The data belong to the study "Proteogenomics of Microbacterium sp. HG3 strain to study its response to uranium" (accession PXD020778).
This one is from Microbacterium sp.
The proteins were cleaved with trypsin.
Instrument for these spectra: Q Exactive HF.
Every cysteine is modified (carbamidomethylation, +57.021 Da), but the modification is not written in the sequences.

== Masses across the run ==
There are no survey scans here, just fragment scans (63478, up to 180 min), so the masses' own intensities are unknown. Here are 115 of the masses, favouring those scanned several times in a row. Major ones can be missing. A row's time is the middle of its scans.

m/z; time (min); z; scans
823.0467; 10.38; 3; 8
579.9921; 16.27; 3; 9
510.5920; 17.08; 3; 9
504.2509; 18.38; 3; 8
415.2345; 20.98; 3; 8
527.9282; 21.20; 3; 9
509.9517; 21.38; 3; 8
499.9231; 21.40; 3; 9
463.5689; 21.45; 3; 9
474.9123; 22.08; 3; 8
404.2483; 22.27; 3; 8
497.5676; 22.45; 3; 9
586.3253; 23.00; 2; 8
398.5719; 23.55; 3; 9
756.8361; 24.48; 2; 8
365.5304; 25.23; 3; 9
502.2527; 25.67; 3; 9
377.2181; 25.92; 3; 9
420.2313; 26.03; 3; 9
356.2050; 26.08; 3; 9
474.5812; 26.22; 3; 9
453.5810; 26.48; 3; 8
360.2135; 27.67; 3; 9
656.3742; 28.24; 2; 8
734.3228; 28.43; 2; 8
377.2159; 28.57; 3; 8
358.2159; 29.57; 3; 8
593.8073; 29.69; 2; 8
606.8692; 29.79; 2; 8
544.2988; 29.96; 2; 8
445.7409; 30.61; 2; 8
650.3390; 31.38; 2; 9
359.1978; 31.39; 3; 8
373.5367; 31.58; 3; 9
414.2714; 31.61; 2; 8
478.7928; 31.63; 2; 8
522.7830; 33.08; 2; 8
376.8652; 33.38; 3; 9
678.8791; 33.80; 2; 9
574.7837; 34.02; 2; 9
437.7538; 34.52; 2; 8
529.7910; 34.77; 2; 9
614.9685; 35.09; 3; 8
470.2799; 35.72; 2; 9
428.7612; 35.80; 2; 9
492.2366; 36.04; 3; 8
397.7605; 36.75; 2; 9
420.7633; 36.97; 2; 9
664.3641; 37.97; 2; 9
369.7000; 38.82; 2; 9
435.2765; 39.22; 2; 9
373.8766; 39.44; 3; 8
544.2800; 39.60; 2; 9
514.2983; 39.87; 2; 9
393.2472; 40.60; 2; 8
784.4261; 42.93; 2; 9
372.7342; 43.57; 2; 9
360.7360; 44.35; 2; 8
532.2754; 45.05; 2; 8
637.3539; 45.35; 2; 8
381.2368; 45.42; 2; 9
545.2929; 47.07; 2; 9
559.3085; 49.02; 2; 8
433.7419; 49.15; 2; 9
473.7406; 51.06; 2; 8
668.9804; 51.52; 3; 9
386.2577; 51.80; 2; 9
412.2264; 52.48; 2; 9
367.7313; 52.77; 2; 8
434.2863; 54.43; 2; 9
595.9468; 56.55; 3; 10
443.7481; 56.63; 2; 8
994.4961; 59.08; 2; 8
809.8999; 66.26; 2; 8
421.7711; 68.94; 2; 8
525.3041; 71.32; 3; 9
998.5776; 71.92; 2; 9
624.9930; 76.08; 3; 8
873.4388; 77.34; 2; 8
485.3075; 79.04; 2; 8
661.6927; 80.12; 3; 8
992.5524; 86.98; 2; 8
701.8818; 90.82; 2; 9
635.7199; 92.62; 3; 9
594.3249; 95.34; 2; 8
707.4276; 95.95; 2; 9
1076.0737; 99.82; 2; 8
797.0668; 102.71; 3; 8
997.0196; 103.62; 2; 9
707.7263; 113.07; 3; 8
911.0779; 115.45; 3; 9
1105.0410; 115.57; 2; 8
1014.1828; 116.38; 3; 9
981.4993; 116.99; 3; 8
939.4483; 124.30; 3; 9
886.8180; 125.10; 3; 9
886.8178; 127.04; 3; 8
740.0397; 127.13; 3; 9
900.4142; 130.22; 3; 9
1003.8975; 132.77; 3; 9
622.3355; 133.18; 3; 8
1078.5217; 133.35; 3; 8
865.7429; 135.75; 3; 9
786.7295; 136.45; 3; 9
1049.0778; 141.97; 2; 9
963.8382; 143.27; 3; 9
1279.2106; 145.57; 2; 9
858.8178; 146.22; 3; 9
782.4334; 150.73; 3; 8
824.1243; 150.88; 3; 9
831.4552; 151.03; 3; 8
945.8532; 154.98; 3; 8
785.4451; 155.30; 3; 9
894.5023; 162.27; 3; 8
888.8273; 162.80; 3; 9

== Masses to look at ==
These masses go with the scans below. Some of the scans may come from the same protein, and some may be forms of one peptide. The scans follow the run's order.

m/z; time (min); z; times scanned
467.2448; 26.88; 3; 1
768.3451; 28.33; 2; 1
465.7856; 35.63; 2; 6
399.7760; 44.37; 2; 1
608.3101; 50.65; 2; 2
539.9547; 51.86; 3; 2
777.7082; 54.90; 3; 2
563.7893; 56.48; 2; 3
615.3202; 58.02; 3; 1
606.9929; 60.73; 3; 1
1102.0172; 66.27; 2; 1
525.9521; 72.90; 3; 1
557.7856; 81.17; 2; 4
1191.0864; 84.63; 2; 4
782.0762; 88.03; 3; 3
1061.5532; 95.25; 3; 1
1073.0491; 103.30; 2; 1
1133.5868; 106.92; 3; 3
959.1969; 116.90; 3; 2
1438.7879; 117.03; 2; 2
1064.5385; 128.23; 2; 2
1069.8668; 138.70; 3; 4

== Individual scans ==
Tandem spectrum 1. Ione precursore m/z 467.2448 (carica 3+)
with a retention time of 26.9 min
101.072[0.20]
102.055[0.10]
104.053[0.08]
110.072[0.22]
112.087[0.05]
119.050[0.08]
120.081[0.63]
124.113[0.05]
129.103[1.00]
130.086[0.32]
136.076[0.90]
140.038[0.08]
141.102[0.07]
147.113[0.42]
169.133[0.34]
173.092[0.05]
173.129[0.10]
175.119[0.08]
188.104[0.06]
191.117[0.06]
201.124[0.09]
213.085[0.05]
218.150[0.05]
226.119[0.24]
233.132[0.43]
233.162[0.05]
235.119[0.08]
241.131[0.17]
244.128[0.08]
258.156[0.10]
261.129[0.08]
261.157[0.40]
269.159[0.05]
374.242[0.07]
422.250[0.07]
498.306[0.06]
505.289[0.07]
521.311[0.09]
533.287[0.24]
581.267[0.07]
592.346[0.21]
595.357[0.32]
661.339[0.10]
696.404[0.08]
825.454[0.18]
Putative peptide: TRFQQM[Oxidation]AFLNK
Probability correct: 99%
Protein: DNA gyrase subunit B (gyrB, A0AAD3X1S0, Microbacterium maritypicum)
Assigned peaks: Q immonium (101.072); M immonium (104.053); R-NH3 immonium (112.087); F immonium (120.081); y1-H2O (129.103); y1-NH3 (130.086); y1 (147.113); b2-NH3 (241.131); y2-NH3 (244.128); b2 (258.156); y2 (261.157); y3 (374.242); a4 (505.289); y4 (521.311); b4 (533.287); y5 (592.346); b5 (661.339)

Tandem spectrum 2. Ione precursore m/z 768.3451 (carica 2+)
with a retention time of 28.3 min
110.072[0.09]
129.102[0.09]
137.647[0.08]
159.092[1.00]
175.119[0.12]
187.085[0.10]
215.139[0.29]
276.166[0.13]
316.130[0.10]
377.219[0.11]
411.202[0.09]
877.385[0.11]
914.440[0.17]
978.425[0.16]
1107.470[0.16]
Putative peptide: ELWETTM[Oxidation]DHTTR
Probability correct: 99%
Protein: DNA gyrase subunit B (gyrB, A0AAD3X1S0, Microbacterium maritypicum)
Assigned peaks: H immonium (110.072); W immonium (159.092); y1 (175.119); a2 (215.139); y2 (276.166); internal WE (316.130); y3 (377.219); b3-H2O (411.202); y7 (877.385); y8 (978.425); y9 (1107.470)

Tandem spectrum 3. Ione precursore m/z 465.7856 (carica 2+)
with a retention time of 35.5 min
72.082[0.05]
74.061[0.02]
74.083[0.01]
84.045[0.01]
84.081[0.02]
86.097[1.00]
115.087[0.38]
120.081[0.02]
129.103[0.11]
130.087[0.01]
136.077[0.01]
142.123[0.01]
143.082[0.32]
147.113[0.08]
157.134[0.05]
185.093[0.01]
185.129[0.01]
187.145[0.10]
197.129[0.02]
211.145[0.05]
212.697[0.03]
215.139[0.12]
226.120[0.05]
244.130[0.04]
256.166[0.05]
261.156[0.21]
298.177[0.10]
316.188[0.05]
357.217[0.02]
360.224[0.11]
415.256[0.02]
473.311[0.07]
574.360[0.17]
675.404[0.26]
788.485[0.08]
Putative peptide: AALTTLVNK
Probability correct: 99%
Protein: DNA gyrase subunit B (gyrB, A0AAD3X1S0, Microbacterium maritypicum)
Assigned peaks: V immonium (72.082); T immonium (74.061); K-NH3 immonium (84.081); L/I immonium (86.097); a2 (115.087); y1-H2O (129.103); y1-NH3 (130.087); b2 (143.082); y1 (147.113); internal AL-CO (157.134); internal AL (185.129); internal LT-CO (187.145); internal LT-H2O (197.129); internal LT (215.139); y2-NH3 (244.130); b3 (256.166); y2 (261.156); internal LTT-H2O (298.177); internal LTT (316.188); b4 (357.217); y3 (360.224); internal TTLV (415.256); y4 (473.311); y5 (574.360); y6 (675.404); y7 (788.485)

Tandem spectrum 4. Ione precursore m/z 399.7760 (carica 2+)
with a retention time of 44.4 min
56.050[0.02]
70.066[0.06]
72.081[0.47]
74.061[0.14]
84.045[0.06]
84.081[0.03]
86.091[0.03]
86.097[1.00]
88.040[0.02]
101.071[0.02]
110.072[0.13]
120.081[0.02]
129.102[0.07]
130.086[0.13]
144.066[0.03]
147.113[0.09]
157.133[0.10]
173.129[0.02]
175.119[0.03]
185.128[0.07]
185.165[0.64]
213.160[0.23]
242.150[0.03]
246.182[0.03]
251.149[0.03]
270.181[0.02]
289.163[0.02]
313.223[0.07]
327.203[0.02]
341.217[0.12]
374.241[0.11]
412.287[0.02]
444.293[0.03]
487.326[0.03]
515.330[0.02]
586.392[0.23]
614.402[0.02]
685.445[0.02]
Putative peptide: LVVLGAVK
Probability correct: 99%
Protein: PadR family transcriptional regulator (F6W70_03185, A0AAD3X3B5, Microbacterium maritypicum)
Assigned peaks: V immonium (72.081); K-NH3 immonium (84.081); L/I immonium (86.097); y1-H2O (129.102); y1-NH3 (130.086); y1 (147.113); a2 (185.165); b2 (213.160); internal LGA (242.150); y2 (246.182); internal VLG (270.181); internal VLGA (341.217); y4 (374.241); y5 (487.326); y6 (586.392)

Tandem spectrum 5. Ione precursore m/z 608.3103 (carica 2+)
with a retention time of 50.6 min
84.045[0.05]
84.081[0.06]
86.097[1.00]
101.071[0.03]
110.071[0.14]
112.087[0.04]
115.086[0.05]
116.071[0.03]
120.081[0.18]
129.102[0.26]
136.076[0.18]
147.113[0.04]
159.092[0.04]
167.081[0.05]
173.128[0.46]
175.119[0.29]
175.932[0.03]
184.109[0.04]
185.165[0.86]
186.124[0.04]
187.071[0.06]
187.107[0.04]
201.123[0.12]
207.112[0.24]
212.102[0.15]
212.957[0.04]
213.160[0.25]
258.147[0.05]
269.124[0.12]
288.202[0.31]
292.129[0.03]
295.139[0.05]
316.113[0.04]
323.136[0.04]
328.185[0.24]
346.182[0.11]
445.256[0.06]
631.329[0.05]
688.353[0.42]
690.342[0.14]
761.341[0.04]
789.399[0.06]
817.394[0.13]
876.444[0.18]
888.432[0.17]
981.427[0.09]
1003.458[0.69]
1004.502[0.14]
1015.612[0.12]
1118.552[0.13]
Putative peptide: LVDAEGWVGNR
Probability correct: 99%
Assigned peaks: E-H2O immonium (84.045); L/I immonium (86.097); R-NH3 immonium (112.087); W immonium (159.092); y1 (175.119); a2 (185.165); internal DA (187.071); b2 (213.160); internal DAE (316.113); b3 (328.185); y3 (346.182); y4 (445.256); y5 (631.329); y6 (688.353); y7 (817.394); y8 (888.432); y9 (1003.458)

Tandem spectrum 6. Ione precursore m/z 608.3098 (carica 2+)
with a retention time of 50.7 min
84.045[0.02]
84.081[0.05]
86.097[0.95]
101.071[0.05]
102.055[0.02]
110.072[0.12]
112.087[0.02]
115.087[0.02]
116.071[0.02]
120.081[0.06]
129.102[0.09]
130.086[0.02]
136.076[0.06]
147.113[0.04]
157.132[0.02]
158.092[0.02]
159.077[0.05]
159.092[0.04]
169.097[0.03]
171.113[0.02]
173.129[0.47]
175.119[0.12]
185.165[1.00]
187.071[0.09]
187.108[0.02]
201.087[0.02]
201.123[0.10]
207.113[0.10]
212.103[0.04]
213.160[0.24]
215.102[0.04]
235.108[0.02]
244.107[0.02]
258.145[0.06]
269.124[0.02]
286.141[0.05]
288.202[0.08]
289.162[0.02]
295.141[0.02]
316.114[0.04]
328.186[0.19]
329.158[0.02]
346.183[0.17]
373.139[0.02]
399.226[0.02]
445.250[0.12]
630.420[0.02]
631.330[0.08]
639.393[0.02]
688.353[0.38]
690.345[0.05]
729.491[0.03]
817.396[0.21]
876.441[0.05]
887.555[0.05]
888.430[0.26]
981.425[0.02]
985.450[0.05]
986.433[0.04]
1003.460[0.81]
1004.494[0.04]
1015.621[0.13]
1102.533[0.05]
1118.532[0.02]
The same precursor as scan 5 and at about the same time. Shared peaks include scan 5's y1, y3, y4, y5, y6, y7, y8 and y9.
Putative peptide: LVDAEGWVGNR
Probability correct: 99%
Assigned peaks: E-H2O immonium (84.045); L/I immonium (86.097); E immonium (102.055); R-NH3 immonium (112.087); y1-NH3 (158.092); internal DA-CO (159.077); W immonium (159.092); y1 (175.119); a2 (185.165); internal DA (187.071); internal VD-CO (187.108); internal AE (201.087); b2 (213.160); internal VD (215.102); internal GW (244.107); internal VDA (286.141); y2 (289.162); internal DAE (316.114); b3 (328.186); y3-NH3 (329.158); y3 (346.183); b4 (399.226); y4 (445.250); y5 (631.330); y6 (688.353); y7 (817.396); y8 (888.430); y9-H2O (985.450); y9-NH3 (986.433); y9 (1003.460); y10 (1102.533)

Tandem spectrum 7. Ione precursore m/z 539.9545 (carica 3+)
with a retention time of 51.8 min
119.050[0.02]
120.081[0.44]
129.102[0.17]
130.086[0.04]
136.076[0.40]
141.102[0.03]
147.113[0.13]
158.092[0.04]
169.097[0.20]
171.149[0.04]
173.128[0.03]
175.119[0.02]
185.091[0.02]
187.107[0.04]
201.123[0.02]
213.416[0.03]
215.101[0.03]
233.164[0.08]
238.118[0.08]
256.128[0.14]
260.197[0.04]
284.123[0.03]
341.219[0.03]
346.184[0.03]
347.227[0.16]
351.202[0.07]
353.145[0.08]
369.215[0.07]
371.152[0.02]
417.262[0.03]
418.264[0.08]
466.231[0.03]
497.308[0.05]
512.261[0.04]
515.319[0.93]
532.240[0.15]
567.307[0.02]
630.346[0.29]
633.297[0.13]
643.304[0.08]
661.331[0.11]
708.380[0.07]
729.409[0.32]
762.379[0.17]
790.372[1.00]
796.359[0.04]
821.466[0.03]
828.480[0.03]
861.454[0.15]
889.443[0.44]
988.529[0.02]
Putative peptide: FLRDEEVVDPASLK
Probability correct: 99%
Assigned peaks: F immonium (120.081); y1-H2O (129.102); y1-NH3 (130.086); internal PA-CO (141.102); y1 (147.113); internal PA (169.097); internal VD-CO (187.107); y4-NH3 2+ (201.123); internal VD (215.101); a2 (233.164); internal PAS-H2O (238.118); internal PAS (256.128); y2 (260.197); internal DPA (284.123); y3 (347.227); internal PASL (369.215); b3 (417.262); y4 (418.264); y5-H2O (497.308); y5 (515.319); y6 (630.346); b5 (661.331); y7 (729.409); a6 (762.379); b6 (790.372); y8 (828.480); b7 (889.443)
Another precursor seems to contribute: LGGHFPVLYTGENGR (3+), giving y1 (175.119); y3 (346.184); b5 (512.261); y6 (633.297); b7 (708.380); y7 (796.359); b8 (821.466)

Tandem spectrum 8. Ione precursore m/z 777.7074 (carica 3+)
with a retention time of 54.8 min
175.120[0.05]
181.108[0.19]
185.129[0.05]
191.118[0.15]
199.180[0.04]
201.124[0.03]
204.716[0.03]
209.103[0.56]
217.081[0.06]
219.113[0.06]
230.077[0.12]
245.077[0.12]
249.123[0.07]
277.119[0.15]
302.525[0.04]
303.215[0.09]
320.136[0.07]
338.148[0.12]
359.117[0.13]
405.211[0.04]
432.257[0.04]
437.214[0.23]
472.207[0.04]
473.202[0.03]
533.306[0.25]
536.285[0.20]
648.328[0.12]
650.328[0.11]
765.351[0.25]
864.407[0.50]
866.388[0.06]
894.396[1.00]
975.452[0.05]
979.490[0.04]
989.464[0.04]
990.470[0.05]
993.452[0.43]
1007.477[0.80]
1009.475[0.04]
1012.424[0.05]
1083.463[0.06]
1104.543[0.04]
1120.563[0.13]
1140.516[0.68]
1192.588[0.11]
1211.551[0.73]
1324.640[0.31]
Putative peptide: HAEVVNDEIIAFESEDTERK
Probability correct: 99%
Protein: DNA gyrase subunit B (gyrB, A0AAD3X1S0, Microbacterium maritypicum)
Assigned peaks: a2 (181.108); internal IA (185.129); b2 (209.103); internal ES (217.081); b4 2+ (219.113); internal ND (230.077); internal DE (245.077); internal FE-CO (249.123); internal FE (277.119); y2 (303.215); b3-H2O (320.136); b3 (338.148); internal NDE (359.117); y3 (432.257); b4 (437.214); internal NDEI (472.207); y4 (533.306); b5 (536.285); y5 (648.328); b6 (650.328); b7 (765.351); y7 (864.407); b8 (894.396); y8-H2O (975.452); a9 (979.490); b9-H2O (989.464); b9-H2O isotope (990.470); y8 (993.452); b9 (1007.477); b10 (1120.563); y9 (1140.516); y10 (1211.551); y11 (1324.640)

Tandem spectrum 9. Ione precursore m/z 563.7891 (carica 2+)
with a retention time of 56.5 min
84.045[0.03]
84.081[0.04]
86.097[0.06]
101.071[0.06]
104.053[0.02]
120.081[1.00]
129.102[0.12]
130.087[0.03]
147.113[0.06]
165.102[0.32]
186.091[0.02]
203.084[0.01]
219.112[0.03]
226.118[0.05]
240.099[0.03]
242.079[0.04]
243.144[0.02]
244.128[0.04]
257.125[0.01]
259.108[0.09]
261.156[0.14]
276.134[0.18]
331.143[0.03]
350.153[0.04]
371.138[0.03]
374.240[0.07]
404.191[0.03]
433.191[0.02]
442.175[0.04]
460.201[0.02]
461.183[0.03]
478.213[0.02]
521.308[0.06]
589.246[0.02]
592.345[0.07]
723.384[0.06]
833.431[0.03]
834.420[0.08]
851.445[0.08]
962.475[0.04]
Relative to scan 1, this peptide measures about 273.15 Da lighter. The peaks in common include scan 1's y1, y2, y3, y4 and y5.
Putative peptide: FQQMAFLNK
Probability correct: 99%
Protein: DNA gyrase subunit B (gyrB, A0AAD3X1S0, Microbacterium maritypicum)
Assigned peaks: Q-NH3 immonium (84.045); K-NH3 immonium (84.081); L/I immonium (86.097); Q immonium (101.071); M immonium (104.053); F immonium (120.081); y1-H2O (129.102); y1-NH3 (130.087); y1 (147.113); internal MA (203.084); internal AF (219.112); y2-H2O (243.144); y2-NH3 (244.128); internal QQ (257.125); b2-NH3 (259.108); y2 (261.156); b2 (276.134); internal QMA (331.143); internal MAF (350.153); y3 (374.240); b3 (404.191); internal QMAF (478.213); y4 (521.308); b5-NH3 (589.246); y5 (592.345); y6 (723.384); y7-NH3 (834.420); y7 (851.445); y8-NH3 (962.475)

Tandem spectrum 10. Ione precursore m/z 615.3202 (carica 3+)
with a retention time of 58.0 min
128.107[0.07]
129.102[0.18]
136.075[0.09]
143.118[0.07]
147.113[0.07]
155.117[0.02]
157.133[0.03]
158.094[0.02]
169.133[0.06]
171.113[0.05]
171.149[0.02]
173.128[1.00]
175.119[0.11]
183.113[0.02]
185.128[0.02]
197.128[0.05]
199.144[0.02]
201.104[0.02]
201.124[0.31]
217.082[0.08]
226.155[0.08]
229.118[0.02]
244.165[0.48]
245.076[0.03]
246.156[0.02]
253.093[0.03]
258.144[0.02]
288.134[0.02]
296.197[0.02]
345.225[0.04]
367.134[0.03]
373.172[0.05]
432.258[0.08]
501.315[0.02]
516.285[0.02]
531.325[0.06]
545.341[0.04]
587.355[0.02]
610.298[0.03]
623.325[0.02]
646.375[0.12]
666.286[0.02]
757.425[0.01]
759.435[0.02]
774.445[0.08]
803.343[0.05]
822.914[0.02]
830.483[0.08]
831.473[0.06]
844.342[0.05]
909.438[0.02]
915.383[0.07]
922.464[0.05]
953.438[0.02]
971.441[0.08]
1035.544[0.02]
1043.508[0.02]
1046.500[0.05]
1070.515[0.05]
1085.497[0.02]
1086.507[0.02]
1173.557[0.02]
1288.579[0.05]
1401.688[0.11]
Putative peptide: DEGVRPDTTVQTLSGLR
Probability correct: 90%
Assigned peaks: y1-NH3 (158.094); y1 (175.119); a2 (217.082); b2 (245.076); y3 (345.225); y4 (432.258); y5 (545.341); y7-NH3 (757.425); y7 (774.445); b9-H2O (953.438); b9 (971.441); b10 (1070.515)

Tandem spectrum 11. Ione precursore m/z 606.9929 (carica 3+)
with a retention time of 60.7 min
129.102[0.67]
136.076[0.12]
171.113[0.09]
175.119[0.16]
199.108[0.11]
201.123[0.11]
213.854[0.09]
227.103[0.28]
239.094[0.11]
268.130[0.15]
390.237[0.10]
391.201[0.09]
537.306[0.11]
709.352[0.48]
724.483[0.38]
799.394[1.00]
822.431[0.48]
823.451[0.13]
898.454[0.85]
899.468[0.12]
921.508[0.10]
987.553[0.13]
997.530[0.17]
Putative peptide: LRDIADDVVLGDFKDK
Probability correct: 90%
Protein: Transcription termination factor NusA (nusA, A0ACD4B228, Microbacterium maritypicum)
Assigned peaks: y1-H2O (129.102); internal LG (171.113); y3 (390.237); b7-H2O 2+ (391.201); y4 (537.306); y6 (709.352); b7 (799.394); y7 (822.431); b8 (898.454); y8 (921.508); b9 (997.530)

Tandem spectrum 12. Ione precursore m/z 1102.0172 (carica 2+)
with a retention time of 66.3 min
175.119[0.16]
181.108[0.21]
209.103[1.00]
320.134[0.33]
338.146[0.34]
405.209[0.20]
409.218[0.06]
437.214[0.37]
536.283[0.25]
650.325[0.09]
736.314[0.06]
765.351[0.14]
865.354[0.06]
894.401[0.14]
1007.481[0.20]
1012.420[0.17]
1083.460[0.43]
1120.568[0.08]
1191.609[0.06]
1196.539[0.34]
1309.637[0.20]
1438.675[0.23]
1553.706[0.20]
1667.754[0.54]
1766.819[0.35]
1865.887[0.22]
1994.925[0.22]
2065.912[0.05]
Compared with scan 8, the neutral mass is about 128.08 Da lighter. Recurring here: scan 8's b3, b4, b5, b6, b7, b8, b9 and b10. Shifted by that mass: that scan's y7 to 736.314 (y6 here), y8 to 865.354 (y7 here), y9 to 1012.420 (y8 here), y10 to 1083.460 (y9 here), y11 to 1196.539 (y10 here).
Putative peptide: HAEVVNDEIIAFESEDTER
Probability correct: 99%
Protein: DNA gyrase subunit B (gyrB, A0AAD3X1S0, Microbacterium maritypicum)
Assigned peaks: y1 (175.119); a2 (181.108); b2 (209.103); b3-H2O (320.134); b3 (338.146); y3 (405.209); a4 (409.218); b4 (437.214); b5 (536.283); b6 (650.325); y6 (736.314); b7 (765.351); y7 (865.354); b8 (894.401); b9 (1007.481); y8 (1012.420); y9 (1083.460); b10 (1120.568); b11 (1191.609); y10 (1196.539); y11 (1309.637); y12 (1438.675); y13 (1553.706); y14 (1667.754); y15 (1766.819); y16 (1865.887); y17 (1994.925)

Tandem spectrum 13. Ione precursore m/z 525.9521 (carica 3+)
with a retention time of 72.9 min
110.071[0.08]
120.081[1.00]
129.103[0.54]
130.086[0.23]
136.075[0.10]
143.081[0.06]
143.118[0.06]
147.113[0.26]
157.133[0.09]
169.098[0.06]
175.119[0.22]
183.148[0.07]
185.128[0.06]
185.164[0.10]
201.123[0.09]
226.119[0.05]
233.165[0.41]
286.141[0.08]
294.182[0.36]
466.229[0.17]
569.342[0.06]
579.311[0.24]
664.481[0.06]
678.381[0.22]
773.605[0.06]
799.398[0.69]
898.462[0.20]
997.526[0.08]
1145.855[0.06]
Compared with scan 11, this peptide measures about 243.12 Da lighter. Recurring here: that scan's b7, b8 and b9. Moved by the same mass: scan 11's y3 to 147.113 (y1 here), y4 to 294.182 (y2 here), y6 to 466.229 (y4 here), y7 to 579.311 (y5 here), y8 to 678.381 (y6 here).
Putative peptide: LRDIADDVVLGDFK
Probability correct: 99%
Protein: Transcription termination factor NusA (nusA, A0ACD4B228, Microbacterium maritypicum)
Assigned peaks: F immonium (120.081); y1-H2O (129.103); y1-NH3 (130.086); y1 (147.113); internal IA-CO (157.133); internal IA (185.128); internal LGD (286.141); y2 (294.182); y4 (466.229); b5 (569.342); y5 (579.311); y6 (678.381); b7 (799.398); b8 (898.462); b9 (997.526)

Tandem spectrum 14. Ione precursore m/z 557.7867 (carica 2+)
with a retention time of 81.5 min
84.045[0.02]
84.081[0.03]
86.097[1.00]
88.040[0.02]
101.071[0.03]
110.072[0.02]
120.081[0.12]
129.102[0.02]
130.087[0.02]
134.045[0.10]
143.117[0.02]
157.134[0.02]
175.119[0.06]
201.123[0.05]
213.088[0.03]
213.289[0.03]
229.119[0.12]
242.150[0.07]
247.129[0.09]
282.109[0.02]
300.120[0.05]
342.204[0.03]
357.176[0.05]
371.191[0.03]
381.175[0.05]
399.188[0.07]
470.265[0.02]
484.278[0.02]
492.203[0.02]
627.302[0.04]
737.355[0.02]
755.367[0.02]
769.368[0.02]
Putative peptide: IDIQPDSVLD
Probability correct: 99%
Protein: Transcription termination factor NusA (nusA, A0ACD4B228, Microbacterium maritypicum)
Assigned peaks: Q-NH3 immonium (84.045); L/I immonium (86.097); D immonium (88.040); Q immonium (101.071); y1 (134.045); a2 (201.123); internal PD (213.088); b2 (229.119); internal IQ (242.150); y2 (247.129); internal PDS-H2O (282.109); internal PDS (300.120); b3 (342.204); internal DIQ (357.176); internal PDSV (399.188); b4 (470.265); y6-H2O (627.302); y7-H2O (755.367); b7 (769.368)

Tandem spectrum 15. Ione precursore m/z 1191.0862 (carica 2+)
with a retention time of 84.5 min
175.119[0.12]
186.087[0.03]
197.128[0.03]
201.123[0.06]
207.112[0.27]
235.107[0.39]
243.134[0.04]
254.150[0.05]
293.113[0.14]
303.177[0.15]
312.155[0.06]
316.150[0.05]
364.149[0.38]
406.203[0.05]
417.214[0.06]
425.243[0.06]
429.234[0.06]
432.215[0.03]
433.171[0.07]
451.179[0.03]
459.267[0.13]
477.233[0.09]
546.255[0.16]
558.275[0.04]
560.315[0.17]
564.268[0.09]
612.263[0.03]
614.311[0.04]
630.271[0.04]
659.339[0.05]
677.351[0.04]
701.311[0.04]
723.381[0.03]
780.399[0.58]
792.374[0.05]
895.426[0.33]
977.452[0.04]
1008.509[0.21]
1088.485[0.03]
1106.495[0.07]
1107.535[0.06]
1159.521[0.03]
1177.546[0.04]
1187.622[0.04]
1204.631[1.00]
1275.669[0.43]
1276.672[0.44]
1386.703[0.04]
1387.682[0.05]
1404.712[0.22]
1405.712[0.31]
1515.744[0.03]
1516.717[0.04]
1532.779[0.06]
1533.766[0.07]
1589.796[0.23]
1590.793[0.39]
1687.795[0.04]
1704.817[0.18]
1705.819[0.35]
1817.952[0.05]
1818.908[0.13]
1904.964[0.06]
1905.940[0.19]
Putative peptide: AYELSLDGQEAPVIDGYTGVQR
Probability correct: 99%
Assigned peaks: y1 (175.119); internal GQ (186.087); internal PV (197.128); internal LS (201.123); a2 (207.112); b2 (235.107); internal EL (243.134); internal YE (293.113); y2 (303.177); internal SLD (316.150); b3 (364.149); internal LSLD (429.234); y4 (459.267); b4 (477.233); b5-H2O (546.255); y5 (560.315); b5 (564.268); b6-H2O (659.339); b6 (677.351); y6 (723.381); y7 (780.399); b7 (792.374); y8 (895.426); b9 (977.452); y9 (1008.509); b10-H2O (1088.485); b10 (1106.495); b11-H2O (1159.521); b11 (1177.546); y11 (1204.631); y12 (1275.669); y12 isotope (1276.672); y13-H2O (1386.703); y13-NH3 (1387.682); y13 (1404.712); y13 isotope (1405.712); y14-NH3 (1515.744); y14 (1532.779); y15 (1589.796); y15 isotope (1590.793); y16-NH3 (1687.795); y16 (1704.817); y16 isotope (1705.819)

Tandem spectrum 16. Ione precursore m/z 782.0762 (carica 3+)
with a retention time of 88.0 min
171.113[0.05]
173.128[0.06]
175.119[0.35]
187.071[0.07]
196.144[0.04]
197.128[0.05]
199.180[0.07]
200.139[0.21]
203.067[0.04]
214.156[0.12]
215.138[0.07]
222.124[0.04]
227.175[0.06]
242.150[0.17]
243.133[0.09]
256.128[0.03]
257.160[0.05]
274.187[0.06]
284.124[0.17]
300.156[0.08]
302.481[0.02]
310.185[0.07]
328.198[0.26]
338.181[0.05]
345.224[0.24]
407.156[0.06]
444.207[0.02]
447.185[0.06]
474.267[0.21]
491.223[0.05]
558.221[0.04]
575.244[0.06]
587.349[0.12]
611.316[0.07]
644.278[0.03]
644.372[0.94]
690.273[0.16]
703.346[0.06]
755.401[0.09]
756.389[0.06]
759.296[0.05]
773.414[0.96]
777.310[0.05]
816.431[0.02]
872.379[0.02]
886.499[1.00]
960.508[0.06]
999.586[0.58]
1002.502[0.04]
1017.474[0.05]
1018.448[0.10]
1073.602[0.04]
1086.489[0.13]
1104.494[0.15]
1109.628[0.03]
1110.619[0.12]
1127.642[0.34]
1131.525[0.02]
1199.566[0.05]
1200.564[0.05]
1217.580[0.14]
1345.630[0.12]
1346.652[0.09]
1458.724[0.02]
Putative peptide: AKQPGEYGADSIQILEGLEAVR
Probability correct: 99%
Protein: DNA gyrase subunit B (gyrB, A0AAD3X1S0, Microbacterium maritypicum)
Assigned peaks: internal GL (171.113); y1 (175.119); internal GE (187.071); internal IL-CO (199.180); b2 (200.139); internal DS (203.067); internal IQ-CO (214.156); internal LE-CO (215.138); internal IL (227.175); internal IQ (242.150); internal LE (243.133); y2-NH3 (257.160); y2 (274.187); internal PGE (284.124); internal LEG (300.156); b3-H2O (310.185); b3 (328.198); y3 (345.224); internal GEYG (407.156); internal DSIQ (444.207); internal PGEY (447.185); y4 (474.267); internal PGEYGA (575.244); y5 (587.349); b6 (611.316); y6 (644.372); y7-H2O (755.401); y7-NH3 (756.389); y7 (773.414); y8 (886.499); y9 (999.586); b11-H2O (1086.489); b11 (1104.494); y10-H2O (1109.628); y10-NH3 (1110.619); y10 (1127.642); b12-H2O (1199.566); b12-H2O isotope (1200.564); b12 (1217.580); b13 (1345.630); b14 (1458.724)

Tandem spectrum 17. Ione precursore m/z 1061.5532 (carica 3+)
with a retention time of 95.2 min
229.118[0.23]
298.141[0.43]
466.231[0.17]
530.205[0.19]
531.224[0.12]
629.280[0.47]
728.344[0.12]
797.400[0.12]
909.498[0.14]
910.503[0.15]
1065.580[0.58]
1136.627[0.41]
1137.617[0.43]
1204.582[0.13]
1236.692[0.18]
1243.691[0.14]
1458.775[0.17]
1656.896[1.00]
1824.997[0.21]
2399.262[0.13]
Putative peptide: DIADDVVLGDFKDKEGDIVAGVIQQGPNPR with an M+2 precursor
Probability correct: 60%
Protein: Transcription termination factor NusA (nusA, A0ACD4B228, Microbacterium maritypicum), if the peptide is right
Assigned peaks: b2 (229.118); b5 (530.205); b6 (629.280); b7 (728.344); y8 (909.498); y8 isotope (910.503); y10 (1065.580); y11 (1136.627)

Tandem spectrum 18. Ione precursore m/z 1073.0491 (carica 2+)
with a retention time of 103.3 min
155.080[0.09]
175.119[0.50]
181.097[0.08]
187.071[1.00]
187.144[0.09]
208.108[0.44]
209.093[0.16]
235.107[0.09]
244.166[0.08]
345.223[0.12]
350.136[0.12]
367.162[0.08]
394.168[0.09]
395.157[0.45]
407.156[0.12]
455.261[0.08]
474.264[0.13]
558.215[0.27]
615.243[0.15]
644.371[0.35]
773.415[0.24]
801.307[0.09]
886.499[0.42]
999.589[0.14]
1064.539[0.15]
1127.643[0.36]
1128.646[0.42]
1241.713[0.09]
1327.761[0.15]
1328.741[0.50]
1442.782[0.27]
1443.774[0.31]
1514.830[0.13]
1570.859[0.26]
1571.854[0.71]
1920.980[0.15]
Relative to scan 16, this peptide measures about 199.12 Da lighter. Recurring here: that scan's y1, y3, y4, y6, y7, y8, y9 and y10.
Putative peptide: QPGEYGADSIQILEGLEAVR
Probability correct: 99%
Protein: DNA gyrase subunit B (gyrB, A0AAD3X1S0, Microbacterium maritypicum)
Assigned peaks: internal PG (155.080); y1 (175.119); internal GE (187.071); b2-H2O (208.108); b2-NH3 (209.093); y3 (345.223); internal GEY (350.136); b4-H2O (394.168); b4-NH3 (395.157); internal GEYG (407.156); y4 (474.264); b5-NH3 (558.215); b6-NH3 (615.243); y6 (644.371); y7 (773.415); b8-NH3 (801.307); y8 (886.499); y9 (999.589); precursor-NH3 2+ (1064.539); y10 (1127.643); y10 isotope (1128.646); y12 (1327.761); y13 (1442.782); y13 isotope (1443.774); y15 (1570.859)

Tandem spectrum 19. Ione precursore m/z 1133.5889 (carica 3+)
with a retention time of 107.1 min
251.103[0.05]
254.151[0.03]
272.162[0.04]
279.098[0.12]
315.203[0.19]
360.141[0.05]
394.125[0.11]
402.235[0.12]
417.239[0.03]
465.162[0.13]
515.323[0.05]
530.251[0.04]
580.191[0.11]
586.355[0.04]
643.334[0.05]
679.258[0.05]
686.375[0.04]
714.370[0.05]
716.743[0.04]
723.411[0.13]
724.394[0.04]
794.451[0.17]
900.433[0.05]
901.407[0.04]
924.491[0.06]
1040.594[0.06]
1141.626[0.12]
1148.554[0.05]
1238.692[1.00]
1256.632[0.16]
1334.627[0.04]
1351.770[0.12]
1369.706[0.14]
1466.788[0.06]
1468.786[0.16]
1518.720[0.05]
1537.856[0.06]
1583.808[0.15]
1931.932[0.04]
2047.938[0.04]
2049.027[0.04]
Putative peptide: AVTEELAGEKIDIVDYDADLPTFVAHALSPAK
Probability correct: 99%
Protein: Transcription termination factor NusA (nusA, A0ACD4B228, Microbacterium maritypicum)
Assigned peaks: internal DY-CO (251.103); b3-H2O (254.151); b3 (272.162); internal DY (279.098); y3 (315.203); internal TEE (360.141); internal DYD (394.125); y4 (402.235); internal DYDA (465.162); y5 (515.323); b5 (530.251); y6 (586.355); b6 (643.334); a7 (686.375); b7 (714.370); y7 (723.411); y8 (794.451); b9 (900.433); y10 (1040.594); b11 (1141.626); y12 (1238.692); b12 (1256.632); y13 (1351.770); b13 (1369.706); y14 (1466.788); b14 (1468.786); y15 (1537.856); b15 (1583.808); b19 (2047.938)

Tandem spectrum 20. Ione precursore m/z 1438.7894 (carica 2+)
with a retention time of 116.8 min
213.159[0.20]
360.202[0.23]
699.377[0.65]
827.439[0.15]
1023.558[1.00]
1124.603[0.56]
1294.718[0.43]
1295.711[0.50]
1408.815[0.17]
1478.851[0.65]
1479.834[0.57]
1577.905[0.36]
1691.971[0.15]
Putative peptide: IVVLDSPQM[Oxidation]DALVALGITPVGAPEIGAGR with an M+1 precursor
Probability correct: 90%
Protein: Iron-siderophore ABC transporter substrate-binding protein (PWF71_01605, A0AAJ5VBY4, Microbacterium maritypicum)
Assigned peaks: b2 (213.159); y4 (360.202); y7 (699.377); y9 (827.439); y11 (1023.558); y12 (1124.603); y14 (1294.718); y14 isotope (1295.711); y16 (1478.851); y17 (1577.905)

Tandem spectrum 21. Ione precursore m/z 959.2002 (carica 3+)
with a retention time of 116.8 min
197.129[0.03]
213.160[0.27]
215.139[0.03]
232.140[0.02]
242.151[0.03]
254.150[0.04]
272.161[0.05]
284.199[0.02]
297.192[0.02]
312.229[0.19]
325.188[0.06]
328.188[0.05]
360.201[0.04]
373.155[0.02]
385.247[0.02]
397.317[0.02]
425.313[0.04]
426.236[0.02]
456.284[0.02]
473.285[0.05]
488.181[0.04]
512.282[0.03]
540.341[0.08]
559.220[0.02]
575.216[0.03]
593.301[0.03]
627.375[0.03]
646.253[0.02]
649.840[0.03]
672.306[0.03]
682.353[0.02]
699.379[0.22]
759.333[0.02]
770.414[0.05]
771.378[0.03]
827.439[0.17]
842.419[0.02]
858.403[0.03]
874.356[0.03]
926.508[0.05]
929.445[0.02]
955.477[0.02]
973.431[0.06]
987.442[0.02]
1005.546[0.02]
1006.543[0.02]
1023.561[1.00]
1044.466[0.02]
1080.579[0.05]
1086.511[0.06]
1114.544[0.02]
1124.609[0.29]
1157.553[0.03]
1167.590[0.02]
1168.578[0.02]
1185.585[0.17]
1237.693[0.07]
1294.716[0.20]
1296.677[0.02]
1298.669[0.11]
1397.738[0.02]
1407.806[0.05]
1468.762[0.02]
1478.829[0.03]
Putative peptide: IVVLDSPQM[Oxidation]DALVALGITPVGAPEIGAGR
Probability correct: 90%
Protein: Iron-siderophore ABC transporter substrate-binding protein (PWF71_01605, A0AAJ5VBY4, Microbacterium maritypicum)
Assigned peaks: internal PV (197.129); b2 (213.160); internal IT (215.139); y2 (232.140); internal ALG (242.151); internal PVG (254.150); internal GIT (272.161); internal ALV (284.199); b3 (312.229); internal PVGA (325.188); internal VLD (328.188); y4 (360.201); internal PQM[Oxidation] (373.155); internal LGIT (385.247); a4 (397.317); b4 (425.313); y5 (473.285); internal PQM[Oxidation]D (488.181); y11 2+ (512.282); b5 (540.341); internal PQM[Oxidation]DA (559.220); b6 (627.375); internal PQM[Oxidation]DAL (672.306); y7-NH3 (682.353); y7 (699.379); y8 (770.414); y9 (827.439); y10 (926.508); y11-H2O (1005.546); y11-NH3 (1006.543); y11 (1023.561); b10 (1114.544); y12 (1124.609); b11 (1185.585); y13 (1237.693); y14 (1294.716); b12 (1298.669); b13 (1397.738); y15 (1407.806); b14 (1468.762); y16 (1478.829)

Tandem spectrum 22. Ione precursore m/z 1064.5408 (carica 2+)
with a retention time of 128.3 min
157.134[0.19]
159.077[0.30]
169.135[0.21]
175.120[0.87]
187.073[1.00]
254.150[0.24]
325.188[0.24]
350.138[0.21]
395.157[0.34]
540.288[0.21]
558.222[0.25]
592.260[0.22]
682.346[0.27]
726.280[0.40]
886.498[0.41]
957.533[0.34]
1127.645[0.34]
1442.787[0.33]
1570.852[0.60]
Compared with scan 18, the neutral mass is about 17.02 Da lighter. Recurring here: scan 18's y1, y8, y10, y13 and y15.
Putative peptide: [Gln->pyro-Glu]-QPGEYGADSIQILEGLEAVR
Probability correct: 90%
Protein: DNA gyrase subunit B (gyrB, A0AAD3X1S0, Microbacterium maritypicum)
Assigned peaks: internal GE-CO (159.077); y1 (175.120); internal GE (187.073); internal GEY (350.138); b4 (395.157); b5 (558.222); y8 (886.498); y10 (1127.645); y13 (1442.787); y15 (1570.852)

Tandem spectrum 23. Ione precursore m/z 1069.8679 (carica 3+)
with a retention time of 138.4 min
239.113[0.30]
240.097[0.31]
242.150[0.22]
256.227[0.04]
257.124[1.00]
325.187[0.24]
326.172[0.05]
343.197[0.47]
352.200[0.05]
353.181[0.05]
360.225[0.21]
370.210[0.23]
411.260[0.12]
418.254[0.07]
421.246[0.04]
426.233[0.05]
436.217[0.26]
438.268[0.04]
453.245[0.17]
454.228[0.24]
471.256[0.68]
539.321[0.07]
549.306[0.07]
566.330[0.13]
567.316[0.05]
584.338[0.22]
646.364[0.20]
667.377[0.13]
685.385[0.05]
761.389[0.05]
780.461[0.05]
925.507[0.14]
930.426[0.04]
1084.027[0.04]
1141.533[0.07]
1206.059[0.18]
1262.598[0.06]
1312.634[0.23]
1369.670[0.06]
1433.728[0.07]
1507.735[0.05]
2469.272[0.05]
Putative peptide: TLQQITIEDAAAADEIFSVLMGEDVESRR
Probability correct: 90%
Protein: DNA gyrase subunit B (gyrB, A0AAD3X1S0, Microbacterium maritypicum)
Assigned peaks: internal LQ (242.150); internal QQ (257.124); b3-H2O (325.187); b3-NH3 (326.172); b3 (343.197); internal LQQ (370.210); y3 (418.254); b4-H2O (453.245); b4-NH3 (454.228); b4 (471.256); b5-H2O (566.330); b5-NH3 (567.316); b5 (584.338); y5 (646.364); b6-H2O (667.377); b6 (685.385); y6 (761.389); b7-H2O (780.461); y8-NH3 (930.426); y24 2+ (1312.634); y13-NH3 (1507.735)

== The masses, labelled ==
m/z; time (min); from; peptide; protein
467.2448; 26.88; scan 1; TRFQQM[Oxidation]AFLNK; gyrB
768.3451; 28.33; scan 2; ELWETTM[Oxidation]DHTTR; gyrB
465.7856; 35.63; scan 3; AALTTLVNK; gyrB
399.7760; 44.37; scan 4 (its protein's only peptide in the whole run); LVVLGAVK; PadR family transcriptional regulator (A0AAD3X3B5) (rests on one peptide)
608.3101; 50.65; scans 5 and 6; LVDAEGWVGNR; -
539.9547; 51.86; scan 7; FLRDEEVVDPASLK; -
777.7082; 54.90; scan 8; HAEVVNDEIIAFESEDTERK; gyrB
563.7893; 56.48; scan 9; FQQMAFLNK; gyrB
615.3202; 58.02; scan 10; DEGVRPDTTVQTLSGLR; -
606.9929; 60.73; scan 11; LRDIADDVVLGDFKDK; nusA
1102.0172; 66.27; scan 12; HAEVVNDEIIAFESEDTER; gyrB
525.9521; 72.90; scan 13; LRDIADDVVLGDFK; nusA
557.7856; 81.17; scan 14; IDIQPDSVLD; nusA
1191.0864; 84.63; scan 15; AYELSLDGQEAPVIDGYTGVQR; -
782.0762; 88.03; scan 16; AKQPGEYGADSIQILEGLEAVR; gyrB
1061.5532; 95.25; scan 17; DIADDVVLGDFKDKEGDIVAGVIQQGPNPR with an M+2 precursor (uncertain); nusA, if the peptide is right
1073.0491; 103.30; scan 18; QPGEYGADSIQILEGLEAVR; gyrB
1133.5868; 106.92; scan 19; AVTEELAGEKIDIVDYDADLPTFVAHALSPAK; nusA
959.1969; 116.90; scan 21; IVVLDSPQM[Oxidation]DALVALGITPVGAPEIGAGR; Iron-siderophore ABC transporter substrate-binding protein (A0AAJ5VBY4)
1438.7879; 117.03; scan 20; IVVLDSPQM[Oxidation]DALVALGITPVGAPEIGAGR with an M+1 precursor; Iron-siderophore ABC transporter substrate-binding protein (A0AAJ5VBY4)
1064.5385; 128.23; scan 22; [Gln->pyro-Glu]-QPGEYGADSIQILEGLEAVR; gyrB
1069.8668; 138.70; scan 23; TLQQITIEDAAAADEIFSVLMGEDVESRR; gyrB

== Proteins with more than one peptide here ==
- Scans 1, 2, 3, 8, 9, 12, 16, 18, 22 and 23: 9 peptides of DNA gyrase subunit B (gyrB, A0AAD3X1S0, Microbacterium maritypicum). These scans cover residues 5-26, 196-206, 256-275, 313-321 and 611-651 of its 666 residues.
- Scans 11, 13, 14 and 19: 4 peptides of Transcription termination factor NusA (nusA, A0ACD4B228, Microbacterium maritypicum). These scans cover residues 99-114, 242-273 and 318-327 of its 327 residues. Scan 17 may belong here too.